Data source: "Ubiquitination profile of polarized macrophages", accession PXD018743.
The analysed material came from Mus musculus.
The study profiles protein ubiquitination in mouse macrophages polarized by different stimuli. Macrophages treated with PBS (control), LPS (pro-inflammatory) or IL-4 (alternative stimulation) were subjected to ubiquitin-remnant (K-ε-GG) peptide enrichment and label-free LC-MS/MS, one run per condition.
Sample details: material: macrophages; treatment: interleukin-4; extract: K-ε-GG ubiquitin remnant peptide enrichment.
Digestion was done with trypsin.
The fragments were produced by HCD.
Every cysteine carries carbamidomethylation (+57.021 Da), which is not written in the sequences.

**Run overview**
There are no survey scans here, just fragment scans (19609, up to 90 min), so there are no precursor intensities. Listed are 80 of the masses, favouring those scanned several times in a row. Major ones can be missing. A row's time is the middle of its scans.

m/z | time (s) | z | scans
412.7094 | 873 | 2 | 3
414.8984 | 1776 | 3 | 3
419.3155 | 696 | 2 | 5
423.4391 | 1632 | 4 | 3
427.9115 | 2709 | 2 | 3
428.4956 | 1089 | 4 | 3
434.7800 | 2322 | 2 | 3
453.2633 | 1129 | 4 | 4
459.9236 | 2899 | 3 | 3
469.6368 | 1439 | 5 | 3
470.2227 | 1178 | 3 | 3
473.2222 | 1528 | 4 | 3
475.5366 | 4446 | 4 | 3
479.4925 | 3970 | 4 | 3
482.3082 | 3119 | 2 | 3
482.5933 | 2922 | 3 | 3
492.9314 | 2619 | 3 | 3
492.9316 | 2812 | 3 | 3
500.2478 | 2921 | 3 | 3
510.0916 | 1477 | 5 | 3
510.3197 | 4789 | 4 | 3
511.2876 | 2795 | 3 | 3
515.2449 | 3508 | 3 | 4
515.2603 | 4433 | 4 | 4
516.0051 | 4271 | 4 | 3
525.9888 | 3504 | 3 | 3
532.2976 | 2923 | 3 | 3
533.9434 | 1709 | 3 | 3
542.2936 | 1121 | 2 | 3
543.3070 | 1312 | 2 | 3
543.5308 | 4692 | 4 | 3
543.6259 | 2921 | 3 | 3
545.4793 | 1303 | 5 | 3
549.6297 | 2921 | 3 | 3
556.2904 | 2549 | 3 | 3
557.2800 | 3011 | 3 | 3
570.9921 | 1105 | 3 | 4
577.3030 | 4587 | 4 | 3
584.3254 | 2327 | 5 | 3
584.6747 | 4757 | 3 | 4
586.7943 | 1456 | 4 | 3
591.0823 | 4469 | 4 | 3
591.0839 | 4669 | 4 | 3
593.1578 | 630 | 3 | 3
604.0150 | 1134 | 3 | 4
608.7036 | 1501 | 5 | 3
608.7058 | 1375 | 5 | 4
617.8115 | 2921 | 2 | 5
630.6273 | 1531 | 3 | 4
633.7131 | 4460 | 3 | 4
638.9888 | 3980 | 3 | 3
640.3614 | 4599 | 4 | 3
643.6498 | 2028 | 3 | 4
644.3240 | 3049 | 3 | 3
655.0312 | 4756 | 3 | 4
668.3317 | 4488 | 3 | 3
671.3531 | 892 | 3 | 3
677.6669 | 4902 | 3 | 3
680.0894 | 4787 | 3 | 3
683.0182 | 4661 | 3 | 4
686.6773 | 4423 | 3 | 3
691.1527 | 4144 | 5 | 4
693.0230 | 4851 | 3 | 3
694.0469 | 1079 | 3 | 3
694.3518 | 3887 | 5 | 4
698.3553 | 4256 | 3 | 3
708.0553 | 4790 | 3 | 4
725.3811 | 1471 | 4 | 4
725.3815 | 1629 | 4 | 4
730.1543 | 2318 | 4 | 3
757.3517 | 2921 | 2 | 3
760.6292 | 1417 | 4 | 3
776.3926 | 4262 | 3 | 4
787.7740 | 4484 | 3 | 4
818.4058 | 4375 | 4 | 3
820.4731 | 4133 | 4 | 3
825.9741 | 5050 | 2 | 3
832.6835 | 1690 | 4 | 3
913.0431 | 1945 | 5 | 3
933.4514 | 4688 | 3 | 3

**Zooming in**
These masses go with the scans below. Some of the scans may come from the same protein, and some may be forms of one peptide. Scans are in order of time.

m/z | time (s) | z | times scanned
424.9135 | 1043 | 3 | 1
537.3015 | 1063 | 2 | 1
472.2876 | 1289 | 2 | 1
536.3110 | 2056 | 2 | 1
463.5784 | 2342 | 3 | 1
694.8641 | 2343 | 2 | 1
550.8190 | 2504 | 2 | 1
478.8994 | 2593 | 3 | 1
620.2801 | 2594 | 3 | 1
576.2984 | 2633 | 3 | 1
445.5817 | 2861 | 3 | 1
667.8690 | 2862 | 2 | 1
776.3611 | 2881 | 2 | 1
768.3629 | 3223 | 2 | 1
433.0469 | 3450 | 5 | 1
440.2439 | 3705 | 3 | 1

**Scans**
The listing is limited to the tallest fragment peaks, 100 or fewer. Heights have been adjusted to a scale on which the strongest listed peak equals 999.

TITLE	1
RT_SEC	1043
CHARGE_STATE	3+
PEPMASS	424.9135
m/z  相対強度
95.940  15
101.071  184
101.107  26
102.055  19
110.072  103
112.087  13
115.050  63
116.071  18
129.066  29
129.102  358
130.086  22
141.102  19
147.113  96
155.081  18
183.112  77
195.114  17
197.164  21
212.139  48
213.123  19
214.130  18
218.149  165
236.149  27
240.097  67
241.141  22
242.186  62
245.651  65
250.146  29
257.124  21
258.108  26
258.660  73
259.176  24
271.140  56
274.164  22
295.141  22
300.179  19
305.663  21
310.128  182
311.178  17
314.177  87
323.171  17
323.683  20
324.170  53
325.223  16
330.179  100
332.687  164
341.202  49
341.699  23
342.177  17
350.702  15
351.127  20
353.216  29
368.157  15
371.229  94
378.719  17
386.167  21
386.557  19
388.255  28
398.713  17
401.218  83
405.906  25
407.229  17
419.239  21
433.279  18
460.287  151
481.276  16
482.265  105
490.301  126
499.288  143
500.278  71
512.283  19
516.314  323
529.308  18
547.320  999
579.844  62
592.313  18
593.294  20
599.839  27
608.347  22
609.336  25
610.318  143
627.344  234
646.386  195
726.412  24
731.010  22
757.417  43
Proposed sequence: KIEQQVSK(gg)AK
Confidence: near certain, 99%
Not ruled out: nothing close
Ions assigned: y4 at 547.320 | y1-H2O at 129.102 | b5 at 627.344 | y5 at 646.386 | imm(Q) at 101.071 | y2 at 218.149 | y3 at 460.287 | b4 at 499.288 | b5-NH3 at 610.318 | b4-NH3 at 482.265 | int(SK(gg)) at 330.179 | y1 at 147.113 | b3 at 371.229 | b5++ at 314.177 | int(VSK(gg)A) at 500.278 | int(EQ-H2O) at 240.097 | b2 at 242.186 | y6-NH3 at 757.417 | b4++ at 250.146 | b3-H2O at 353.216 | int(EQ) at 258.108 | a1 at 101.107 | b5-H2O at 609.336 | b6 at 726.412 | y1-NH3 at 130.086 | b4-H2O++ at 241.141 | y4++ at 274.164 | int(QQ) at 257.124 | int(EQQ) at 386.167 | b5-NH3++ at 305.663 | parent-NH3+++ at 419.239 | imm(E) at 102.055 | y4-H2O at 529.308 | b7-NH3++ at 398.713 | b7++ at 407.229 | y6-H2O++ at 378.719 | b4-H2O at 481.276 | int(EQQ-H2O) at 368.157

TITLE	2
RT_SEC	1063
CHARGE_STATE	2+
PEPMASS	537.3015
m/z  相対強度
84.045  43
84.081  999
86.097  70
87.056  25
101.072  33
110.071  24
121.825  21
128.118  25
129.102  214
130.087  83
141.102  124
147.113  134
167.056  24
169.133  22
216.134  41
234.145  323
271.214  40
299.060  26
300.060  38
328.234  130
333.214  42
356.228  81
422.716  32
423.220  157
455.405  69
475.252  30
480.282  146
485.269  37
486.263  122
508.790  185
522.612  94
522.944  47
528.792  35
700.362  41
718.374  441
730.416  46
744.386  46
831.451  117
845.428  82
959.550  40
Proposed sequence: K(gg)IEQQVSK
Confidence: near certain, 99%
Not ruled out: nothing close
Ions assigned: imm(K-NH3) at 84.081 | y6 at 718.374 | y2 at 234.145 | y1-H2O at 129.102 | y1 at 147.113 | a2 at 328.234 | y7 at 831.451 | y1-NH3 at 130.087 | b2 at 356.228 | imm(L/I) at 86.097 | imm(E-H2O) at 84.045 | y3 at 333.214 | y6-H2O at 700.362 | y2-H2O at 216.134 | b3 at 485.269 | parent-NH3++ at 528.792 | imm(Q) at 101.072

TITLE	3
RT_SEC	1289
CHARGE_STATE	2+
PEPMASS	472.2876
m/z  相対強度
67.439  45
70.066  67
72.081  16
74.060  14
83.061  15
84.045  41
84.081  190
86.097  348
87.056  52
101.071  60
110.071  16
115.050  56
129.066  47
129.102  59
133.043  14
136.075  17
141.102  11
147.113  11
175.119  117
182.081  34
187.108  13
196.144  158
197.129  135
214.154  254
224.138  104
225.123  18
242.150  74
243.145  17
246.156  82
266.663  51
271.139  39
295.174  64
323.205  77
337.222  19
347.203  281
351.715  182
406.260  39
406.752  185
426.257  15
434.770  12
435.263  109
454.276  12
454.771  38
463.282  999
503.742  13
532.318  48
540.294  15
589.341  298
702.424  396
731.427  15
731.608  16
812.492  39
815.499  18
Proposed sequence: QIIK(gg)TAR
Confidence: near certain, 98%
Not ruled out: nothing close
Ions assigned: parent-H2O++ at 463.282 | y5 at 702.424 | imm(L/I) at 86.097 | y4 at 589.341 | y3 at 347.203 | a2 at 214.154 | y5++ at 351.715 | y1 at 175.119 | b2-H2O at 224.138 | y2 at 246.156 | b2 at 242.150 | y4++ at 295.174 | a1 at 101.071 | imm(Q-NH3) at 84.045 | b3-H2O at 337.222 | b2-NH3 at 225.123 | y6 at 815.499 | imm(T) at 74.060

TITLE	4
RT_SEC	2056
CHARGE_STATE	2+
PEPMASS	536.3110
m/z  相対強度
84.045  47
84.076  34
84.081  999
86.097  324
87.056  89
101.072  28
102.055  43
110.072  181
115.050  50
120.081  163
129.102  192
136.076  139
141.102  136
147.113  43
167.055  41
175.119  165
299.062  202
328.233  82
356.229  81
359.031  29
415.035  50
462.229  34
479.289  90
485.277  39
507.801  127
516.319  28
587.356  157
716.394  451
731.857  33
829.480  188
Proposed sequence: K(gg)LEAEIVR
Confidence: very likely, 90%
Not ruled out: nothing close
Ions assigned: y6 at 716.394 | imm(L/I) at 86.097 | y7 at 829.480 | y1 at 175.119 | y5 at 587.356 | a2 at 328.233 | b2 at 356.229 | imm(E-H2O) at 84.045 | imm(E) at 102.055 | b3 at 485.277 | y4 at 516.319

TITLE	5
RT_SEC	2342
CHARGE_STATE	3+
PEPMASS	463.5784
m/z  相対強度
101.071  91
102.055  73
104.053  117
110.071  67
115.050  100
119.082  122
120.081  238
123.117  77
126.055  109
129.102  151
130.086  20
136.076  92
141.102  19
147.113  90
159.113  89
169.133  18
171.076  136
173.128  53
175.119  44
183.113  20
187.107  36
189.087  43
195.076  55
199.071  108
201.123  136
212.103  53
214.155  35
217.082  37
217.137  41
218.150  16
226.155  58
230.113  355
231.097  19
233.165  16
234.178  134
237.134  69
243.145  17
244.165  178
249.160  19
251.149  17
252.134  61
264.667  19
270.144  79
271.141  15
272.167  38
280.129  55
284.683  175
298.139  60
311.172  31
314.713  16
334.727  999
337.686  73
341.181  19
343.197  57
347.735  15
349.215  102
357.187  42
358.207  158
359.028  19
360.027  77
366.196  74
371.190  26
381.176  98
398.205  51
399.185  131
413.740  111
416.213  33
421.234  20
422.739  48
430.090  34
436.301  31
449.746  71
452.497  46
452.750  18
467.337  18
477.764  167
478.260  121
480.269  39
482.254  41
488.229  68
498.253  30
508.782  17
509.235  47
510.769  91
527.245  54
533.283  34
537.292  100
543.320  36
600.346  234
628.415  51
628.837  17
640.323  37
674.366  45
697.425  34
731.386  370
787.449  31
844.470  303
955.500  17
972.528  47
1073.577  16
Proposed sequence: ESVTQIMK(gg)NPK
Confidence: near certain, 99%
Not ruled out: nothing close
Ions assigned: y5 at 731.386 | y6 at 844.470 | y4 at 600.346 | y2 at 244.165 | y3 at 358.207 | y1-H2O at 129.102 | b4-H2O at 399.185 | y7-NH3++ at 478.260 | imm(M) at 104.053 | b2-H2O at 199.071 | y8++ at 537.292 | imm(Q) at 101.071 | y1 at 147.113 | y5++ at 366.196 | a1 at 102.055 | int(MK(gg)N) at 488.229 | b3-H2O at 298.139 | y2-H2O at 226.155 | int(TQI) at 343.197 | b5-H2O at 527.245 | y6++ at 422.739 | y7 at 972.528 | a2 at 189.087 | b6-H2O at 640.323 | b2 at 217.082 | int(SVTQ) at 416.213 | y1-NH3 at 130.086 | y3-NH3 at 341.181 | y7-NH3 at 955.500 | y8 at 1073.577

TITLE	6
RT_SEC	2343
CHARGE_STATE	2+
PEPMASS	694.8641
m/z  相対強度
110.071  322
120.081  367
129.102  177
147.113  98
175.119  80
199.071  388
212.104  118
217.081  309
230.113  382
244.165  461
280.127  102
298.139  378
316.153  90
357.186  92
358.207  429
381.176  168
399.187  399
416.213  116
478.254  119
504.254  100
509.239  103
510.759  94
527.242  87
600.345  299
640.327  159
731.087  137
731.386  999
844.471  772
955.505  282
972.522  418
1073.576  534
The same neutral mass as scan 5, at another charge and at about the same time. The peaks in common include that scan's y1, y2, y3, y4, y5, y6, y7 and y8.
Proposed sequence: ESVTQIMK(gg)NPK
Confidence: near certain, 99%
Not ruled out: nothing close
Ions assigned: y5 at 731.386 | y6 at 844.471 | y8 at 1073.576 | y2 at 244.165 | y3 at 358.207 | y7 at 972.522 | b4-H2O at 399.187 | b2-H2O at 199.071 | int(TQ) at 230.113 | b3-H2O at 298.139 | b2 at 217.081 | y4 at 600.345 | y7-NH3 at 955.505 | y1-H2O at 129.102 | b6-H2O at 640.327 | y7-NH3++ at 478.254 | int(NP) at 212.104 | int(SVTQ) at 416.213 | y1 at 147.113 | int(K(gg)N) at 357.186 | b3 at 316.153 | b5-H2O at 527.242

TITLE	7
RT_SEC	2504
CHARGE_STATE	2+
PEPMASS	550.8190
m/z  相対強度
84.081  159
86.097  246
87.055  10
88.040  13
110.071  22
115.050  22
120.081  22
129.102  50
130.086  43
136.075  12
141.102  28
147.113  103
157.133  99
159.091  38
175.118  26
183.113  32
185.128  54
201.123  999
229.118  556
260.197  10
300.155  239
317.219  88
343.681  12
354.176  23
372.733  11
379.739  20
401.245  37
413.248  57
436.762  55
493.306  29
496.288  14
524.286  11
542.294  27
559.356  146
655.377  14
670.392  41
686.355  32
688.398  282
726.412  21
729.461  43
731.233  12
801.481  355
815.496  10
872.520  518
Proposed sequence: DLALEK(gg)GIK
Confidence: near certain, 99%
Not ruled out: nothing close
Ions assigned: a2 at 201.123 | b2 at 229.118 | y7 at 872.520 | y6 at 801.481 | y5 at 688.398 | imm(L/I) at 86.097 | b3 at 300.155 | imm(K-NH3) at 84.081 | y4 at 559.356 | y1 at 147.113 | int(LA-CO) at 157.133 | y3 at 317.219 | int(K(gg)GI) at 413.248 | y7++ at 436.762 | int(LA) at 185.128 | y1-H2O at 129.102 | y1-NH3 at 130.086 | y5-H2O at 670.392 | y6++ at 401.245 | y8++ at 493.306 | int(LEK(gg)G) at 542.294 | a1 at 88.040 | y2 at 260.197

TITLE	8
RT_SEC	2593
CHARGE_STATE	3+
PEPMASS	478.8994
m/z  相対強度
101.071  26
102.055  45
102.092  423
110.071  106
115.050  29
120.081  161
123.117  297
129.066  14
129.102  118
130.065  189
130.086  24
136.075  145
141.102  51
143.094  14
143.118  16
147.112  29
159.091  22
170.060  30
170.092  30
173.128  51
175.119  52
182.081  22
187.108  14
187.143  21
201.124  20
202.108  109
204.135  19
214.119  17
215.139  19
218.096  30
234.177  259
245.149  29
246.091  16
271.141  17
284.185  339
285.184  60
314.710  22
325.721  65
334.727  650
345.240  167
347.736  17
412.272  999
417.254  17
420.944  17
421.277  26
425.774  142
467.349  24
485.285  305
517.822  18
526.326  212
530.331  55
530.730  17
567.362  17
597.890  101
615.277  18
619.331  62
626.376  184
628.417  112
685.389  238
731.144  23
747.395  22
Proposed sequence: NMEVDVQAMK(gg)R
Confidence: very likely, 90%
Not ruled out: nothing close
Ions assigned: y4 at 619.331 | y1 at 175.119 | imm(E) at 102.055 | a2 at 218.096 | imm(Q) at 101.071 | y5 at 747.395 | y2 at 417.254 | b2 at 246.091

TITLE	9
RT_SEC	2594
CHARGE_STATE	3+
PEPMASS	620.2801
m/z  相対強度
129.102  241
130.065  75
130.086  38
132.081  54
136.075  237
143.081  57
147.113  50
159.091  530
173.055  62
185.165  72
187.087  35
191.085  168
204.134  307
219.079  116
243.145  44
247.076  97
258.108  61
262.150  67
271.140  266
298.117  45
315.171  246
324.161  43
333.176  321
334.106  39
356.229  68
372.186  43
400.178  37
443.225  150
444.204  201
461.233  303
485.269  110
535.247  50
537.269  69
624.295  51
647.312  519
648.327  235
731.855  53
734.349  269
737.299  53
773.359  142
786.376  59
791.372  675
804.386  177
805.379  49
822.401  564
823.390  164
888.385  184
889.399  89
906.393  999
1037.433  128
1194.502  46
Proposed sequence: LK(gg)EYSSMDGSWQEGK
Confidence: near certain, 99%
Not ruled out: nothing close
Ions assigned: y8 at 906.393 | y7 at 791.372 | b6 at 822.401 | imm(W) at 159.091 | y5 at 647.312 | y3 at 333.176 | y2 at 204.134 | y4 at 461.233 | y6 at 734.349 | y3-H2O at 315.171 | y1-H2O at 129.102 | imm(Y) at 136.075 | b4 at 648.327 | y4-NH3 at 444.204 | y8-H2O at 888.385 | b6-H2O at 804.386 | int(SM-CO) at 191.085 | y4-H2O at 443.225 | y7-H2O at 773.359 | y9 at 1037.433 | int(SM) at 219.079 | b3 at 485.269 | int(MD) at 247.076 | b2 at 356.229 | int(DG) at 173.055 | int(QE) at 258.108 | int(K(gg)EY) at 535.247 | y1 at 147.113 | b6-NH3 at 805.379 | b10-H2O at 1194.502 | y5++ at 324.161 | int(K(gg)E) at 372.186 | int(SMD) at 334.106 | y1-NH3 at 130.086

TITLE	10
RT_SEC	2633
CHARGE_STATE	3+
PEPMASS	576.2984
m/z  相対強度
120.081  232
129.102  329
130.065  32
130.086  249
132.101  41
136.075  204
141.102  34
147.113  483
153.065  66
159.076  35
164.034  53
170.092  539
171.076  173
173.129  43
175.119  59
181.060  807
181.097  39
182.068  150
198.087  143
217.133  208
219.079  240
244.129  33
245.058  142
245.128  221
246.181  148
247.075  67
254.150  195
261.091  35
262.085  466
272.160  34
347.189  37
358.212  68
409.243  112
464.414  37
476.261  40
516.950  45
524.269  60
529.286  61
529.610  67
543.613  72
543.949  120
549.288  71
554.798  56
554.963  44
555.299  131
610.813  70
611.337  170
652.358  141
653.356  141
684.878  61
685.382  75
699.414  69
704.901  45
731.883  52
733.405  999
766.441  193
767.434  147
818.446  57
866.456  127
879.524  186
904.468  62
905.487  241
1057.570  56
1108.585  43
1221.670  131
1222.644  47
Proposed sequence: NM(ox)PFLK(gg)VDKDYVK
Confidence: near certain, 99%
Not ruled out: nothing close
Ions assigned: y11++ at 733.405 | y1 at 147.113 | b2 at 262.085 | y1-H2O at 129.102 | y1-NH3 at 130.086 | imm(F) at 120.081 | imm(Y) at 136.075 | y9++ at 611.337 | y2 at 246.181 | b2-CH4SO at 198.087 | b2-NH3 at 245.058 | y5 at 652.358 | y9 at 1221.670 | y7 at 866.456 | y3 at 409.243 | y10++ iso1 at 685.382 | int(PFLK(gg)V) at 699.414 | int(PFL) at 358.212 | y10++ at 684.878 | y4 at 524.269 | y8++ at 554.798 | parent-CH4SO+++ at 554.963 | y8 at 1108.585

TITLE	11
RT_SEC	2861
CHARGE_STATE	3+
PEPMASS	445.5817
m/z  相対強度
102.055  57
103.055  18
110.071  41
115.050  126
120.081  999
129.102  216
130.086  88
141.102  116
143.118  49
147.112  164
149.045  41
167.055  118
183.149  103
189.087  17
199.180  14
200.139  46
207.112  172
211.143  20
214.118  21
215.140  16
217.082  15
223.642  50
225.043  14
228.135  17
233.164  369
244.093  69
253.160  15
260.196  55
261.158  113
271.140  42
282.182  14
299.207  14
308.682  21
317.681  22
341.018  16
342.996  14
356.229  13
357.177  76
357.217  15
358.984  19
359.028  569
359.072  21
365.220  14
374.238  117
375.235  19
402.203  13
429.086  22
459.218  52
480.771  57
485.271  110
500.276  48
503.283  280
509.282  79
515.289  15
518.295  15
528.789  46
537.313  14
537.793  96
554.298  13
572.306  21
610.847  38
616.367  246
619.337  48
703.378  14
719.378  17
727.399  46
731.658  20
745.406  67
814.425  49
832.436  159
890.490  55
Proposed sequence: FLK(gg)SELENIK
Confidence: near certain, 99%
Not ruled out: nothing close
Ions assigned: imm(F) at 120.081 | a2 at 233.164 | y4 at 503.283 | y5 at 616.367 | y1-H2O at 129.102 | y1 at 147.112 | y7 at 832.436 | y3 at 374.238 | b2 at 261.158 | y4-H2O at 485.271 | y8++ at 537.793 | y1-NH3 at 130.086 | int(LEN) at 357.177 | int(EN) at 244.093 | y6 at 745.406 | imm(E) at 102.055 | y2 at 260.196 | int(K(gg)SE) at 459.218 | y7-H2O at 814.425 | y6-H2O at 727.399 | y8-H2O++ at 528.789 | int(NI-CO) at 200.139 | y5++ at 308.682 | int(LK(gg)SE) at 572.306 | int(SE-CO) at 189.087 | b5 at 719.378 | int(NI) at 228.135 | y3-NH3 at 357.217 | int(SE) at 217.082 | y3-H2O at 356.229

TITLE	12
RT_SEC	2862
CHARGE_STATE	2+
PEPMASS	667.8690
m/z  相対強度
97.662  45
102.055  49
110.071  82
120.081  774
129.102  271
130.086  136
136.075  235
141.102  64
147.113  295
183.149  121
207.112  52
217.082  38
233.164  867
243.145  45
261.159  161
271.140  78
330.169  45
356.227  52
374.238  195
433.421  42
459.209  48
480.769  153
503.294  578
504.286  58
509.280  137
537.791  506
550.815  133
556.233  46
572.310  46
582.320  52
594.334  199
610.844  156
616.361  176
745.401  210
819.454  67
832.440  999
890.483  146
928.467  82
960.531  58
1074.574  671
Same neutral mass as scan 11, at another charge and at about the same time. Recurring here: that scan's b2, y1, y3, y5, y6 and y8++.
Proposed sequence: FLK(gg)SELENIK
Confidence: near certain, 99%
Not ruled out: nothing close
Ions assigned: a2 at 233.164 | imm(F) at 120.081 | y8 at 1074.574 | b3 at 503.294 | y8++ at 537.791 | y1 at 147.113 | y1-H2O at 129.102 | y6 at 745.401 | y9++ at 594.334 | y3 at 374.238 | y5 at 616.361 | b2 at 261.159 | y1-NH3 at 130.086 | y3-H2O at 356.227 | imm(E) at 102.055 | int(SELE) at 459.209 | b4-H2O at 572.310 | b2-H2O at 243.145 | int(SE) at 217.082

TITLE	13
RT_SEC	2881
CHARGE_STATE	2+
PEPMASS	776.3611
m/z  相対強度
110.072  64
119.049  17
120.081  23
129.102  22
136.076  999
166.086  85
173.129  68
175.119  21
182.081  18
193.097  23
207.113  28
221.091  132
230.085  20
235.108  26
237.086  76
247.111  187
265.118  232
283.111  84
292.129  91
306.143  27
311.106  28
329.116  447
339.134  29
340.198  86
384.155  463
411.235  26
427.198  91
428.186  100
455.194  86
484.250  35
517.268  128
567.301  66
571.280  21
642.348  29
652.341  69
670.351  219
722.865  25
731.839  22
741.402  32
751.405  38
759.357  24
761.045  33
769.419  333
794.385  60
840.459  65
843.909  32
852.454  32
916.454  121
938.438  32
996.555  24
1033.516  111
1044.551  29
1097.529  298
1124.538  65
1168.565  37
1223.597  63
Proposed sequence: YGYAPK(gg)GSSVVM(ox)Y
Confidence: near certain, 99%
Not ruled out: nothing close
Ions assigned: imm(Y) at 136.076 | b3 at 384.155 | y2 at 329.116 | y9 at 1097.529 | y2-CH4SO at 265.118 | int(PK(gg)GSSV) at 670.351 | int(VM(ox)) at 247.111 | b2 at 221.091 | y3 at 428.186 | int(GYA) at 292.129 | a4 at 427.198 | int(PK(gg)) at 340.198 | b4 at 455.194 | b10 at 1124.538 | b11 at 1223.597 | b6 at 794.385 | y10 at 1168.565 | int(PK(gg)GS) at 484.250 | b8 at 938.438 | int(YA-CO) at 207.113 | y2-H2O at 311.106 | int(YA) at 235.108 | int(APK(gg)) at 411.235 | a2 at 193.097 | int(PK(gg)GSS) at 571.280 | y1 at 182.081

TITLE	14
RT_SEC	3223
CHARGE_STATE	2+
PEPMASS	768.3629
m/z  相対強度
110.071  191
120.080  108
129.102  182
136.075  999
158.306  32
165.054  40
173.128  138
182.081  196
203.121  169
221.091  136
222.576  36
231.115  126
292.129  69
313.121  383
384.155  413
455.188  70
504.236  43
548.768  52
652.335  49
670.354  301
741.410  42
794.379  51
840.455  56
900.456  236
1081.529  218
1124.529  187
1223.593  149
Relative to scan 13, the neutral mass is about 16.00 Da lighter. Recurring here: that scan's b2, b3, b4, b6, b10, b11 and y1. Shifted by that mass: that scan's y2 to 313.121, y9 to 1081.529.
Proposed sequence: YGYAPK(gg)GSSVVMY
Confidence: near certain, 99%
Not ruled out: nothing close
Ions assigned: imm(Y) at 136.075 | b3 at 384.155 | y2 at 313.121 | y9 at 1081.529 | y1 at 182.081 | b10 at 1124.529 | int(VM-CO) at 203.121 | b11 at 1223.593 | b2 at 221.091 | int(VM) at 231.115 | b4 at 455.188 | int(GYA) at 292.129 | b6 at 794.379 | b9-H2O++ at 504.236

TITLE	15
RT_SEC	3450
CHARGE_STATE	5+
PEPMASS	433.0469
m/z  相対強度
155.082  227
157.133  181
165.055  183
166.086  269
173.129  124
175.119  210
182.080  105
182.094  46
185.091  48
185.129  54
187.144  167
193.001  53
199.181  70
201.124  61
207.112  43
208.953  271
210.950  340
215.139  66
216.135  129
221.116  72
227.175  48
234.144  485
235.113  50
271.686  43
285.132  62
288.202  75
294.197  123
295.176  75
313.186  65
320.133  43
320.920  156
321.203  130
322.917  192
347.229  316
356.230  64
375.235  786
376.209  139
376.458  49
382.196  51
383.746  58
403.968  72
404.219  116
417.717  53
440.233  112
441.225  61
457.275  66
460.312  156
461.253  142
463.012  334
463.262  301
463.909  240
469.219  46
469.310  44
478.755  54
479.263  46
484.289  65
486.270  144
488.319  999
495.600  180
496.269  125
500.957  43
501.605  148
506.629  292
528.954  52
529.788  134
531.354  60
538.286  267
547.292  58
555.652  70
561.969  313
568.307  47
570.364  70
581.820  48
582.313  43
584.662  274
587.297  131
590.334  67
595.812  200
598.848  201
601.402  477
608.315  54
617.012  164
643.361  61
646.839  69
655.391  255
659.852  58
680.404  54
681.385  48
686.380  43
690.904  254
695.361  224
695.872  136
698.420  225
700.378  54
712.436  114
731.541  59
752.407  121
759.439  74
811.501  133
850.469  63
Proposed sequence: DRLVIDKSNGSFK(gg)VLSLR
Confidence: toss-up, 40%
Not ruled out: DRLVIDK(gg)SNGSFKVLSLR, long shot, 15%
Positional isomers that this scan does not fully resolve.
Ions assigned, assuming the first: y4 at 488.319 | y3 at 375.235 | y1 at 175.119 | y5++ at 294.197 | y2 at 288.202 | y5-NH3 at 570.364 | b4 at 484.289

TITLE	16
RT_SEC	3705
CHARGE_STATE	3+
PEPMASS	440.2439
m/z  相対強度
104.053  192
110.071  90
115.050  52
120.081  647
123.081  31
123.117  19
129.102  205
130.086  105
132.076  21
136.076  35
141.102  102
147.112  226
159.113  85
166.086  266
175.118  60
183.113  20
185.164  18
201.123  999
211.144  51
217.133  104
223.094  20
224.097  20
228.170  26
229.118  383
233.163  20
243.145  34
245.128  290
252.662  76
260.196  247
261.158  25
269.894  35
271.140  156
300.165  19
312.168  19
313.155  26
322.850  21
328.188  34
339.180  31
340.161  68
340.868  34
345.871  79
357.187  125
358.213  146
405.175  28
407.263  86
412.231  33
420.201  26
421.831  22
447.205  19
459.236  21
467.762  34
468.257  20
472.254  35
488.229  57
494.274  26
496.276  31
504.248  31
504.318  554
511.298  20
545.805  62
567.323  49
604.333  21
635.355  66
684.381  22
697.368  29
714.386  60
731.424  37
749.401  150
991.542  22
Proposed sequence: DLVK(gg)NMPFLK
Confidence: near certain, 99%
Not ruled out: nothing close
Ions assigned: a2 at 201.123 | imm(F) at 120.081 | y4 at 504.318 | b2 at 229.118 | int(PF) at 245.128 | y2 at 260.196 | y1 at 147.112 | y1-H2O at 129.102 | imm(M) at 104.053 | y6 at 749.401 | int(PFL) at 358.213 | int(K(gg)N) at 357.187 | y1-NH3 at 130.086 | int(PF-CO) at 217.133 | y3 at 407.263 | y4++ at 252.662 | y5 at 635.355 | y8++ at 545.805 | int(K(gg)NM) at 488.229 | b3 at 328.188 | y7++ at 496.276 | int(FL) at 261.158 | y7 at 991.542 | int(FL-CO) at 233.163

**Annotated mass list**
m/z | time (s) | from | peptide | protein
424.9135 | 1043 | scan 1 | KIEQQVSK(gg)AK | Sgpl1
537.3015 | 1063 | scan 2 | K(gg)IEQQVSK | Sgpl1
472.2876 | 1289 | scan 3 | QIIK(gg)TAR | Sgpl1 (or a close relative)
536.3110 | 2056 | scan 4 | K(gg)LEAEIVR | Sgpl1
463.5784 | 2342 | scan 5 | ESVTQIMK(gg)NPK | Sgpl1
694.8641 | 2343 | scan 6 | ESVTQIMK(gg)NPK | Sgpl1
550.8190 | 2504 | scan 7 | DLALEK(gg)GIK | Sgpl1
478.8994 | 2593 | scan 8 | NMEVDVQAMK(gg)R | Sgpl1
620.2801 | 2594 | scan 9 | LK(gg)EYSSMDGSWQEGK | Sgpl1
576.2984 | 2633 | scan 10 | NM(ox)PFLK(gg)VDKDYVK | Sgpl1
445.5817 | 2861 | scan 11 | FLK(gg)SELENIK | Sgpl1
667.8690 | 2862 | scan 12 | FLK(gg)SELENIK | Sgpl1
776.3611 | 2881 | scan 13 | YGYAPK(gg)GSSVVM(ox)Y | Sgpl1
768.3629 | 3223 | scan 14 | YGYAPK(gg)GSSVVMY | Sgpl1
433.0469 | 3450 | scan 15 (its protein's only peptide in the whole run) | DRLVIDKSNGSFK(gg)VLSLR (only a guess) | Sytl2, if the peptide is right (rests on one peptide)
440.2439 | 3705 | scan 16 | DLVK(gg)NMPFLK | Sgpl1

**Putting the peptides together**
- Scans 1, 2, 3, 4, 5, 6, 7, 8, 9, 10, 11, 12, 13, 14 and 16: 12 peptides of Sphingosine-1-phosphate lyase 1 (Sgpl1, Q8R0X7). These scans cover residues 87-96, 98-114, 130-144, 183-190, 223-231, 264-274, 354-366, 422-438 and 506-516 of its 568 residues. 1 of the peptides could also come from a close relative.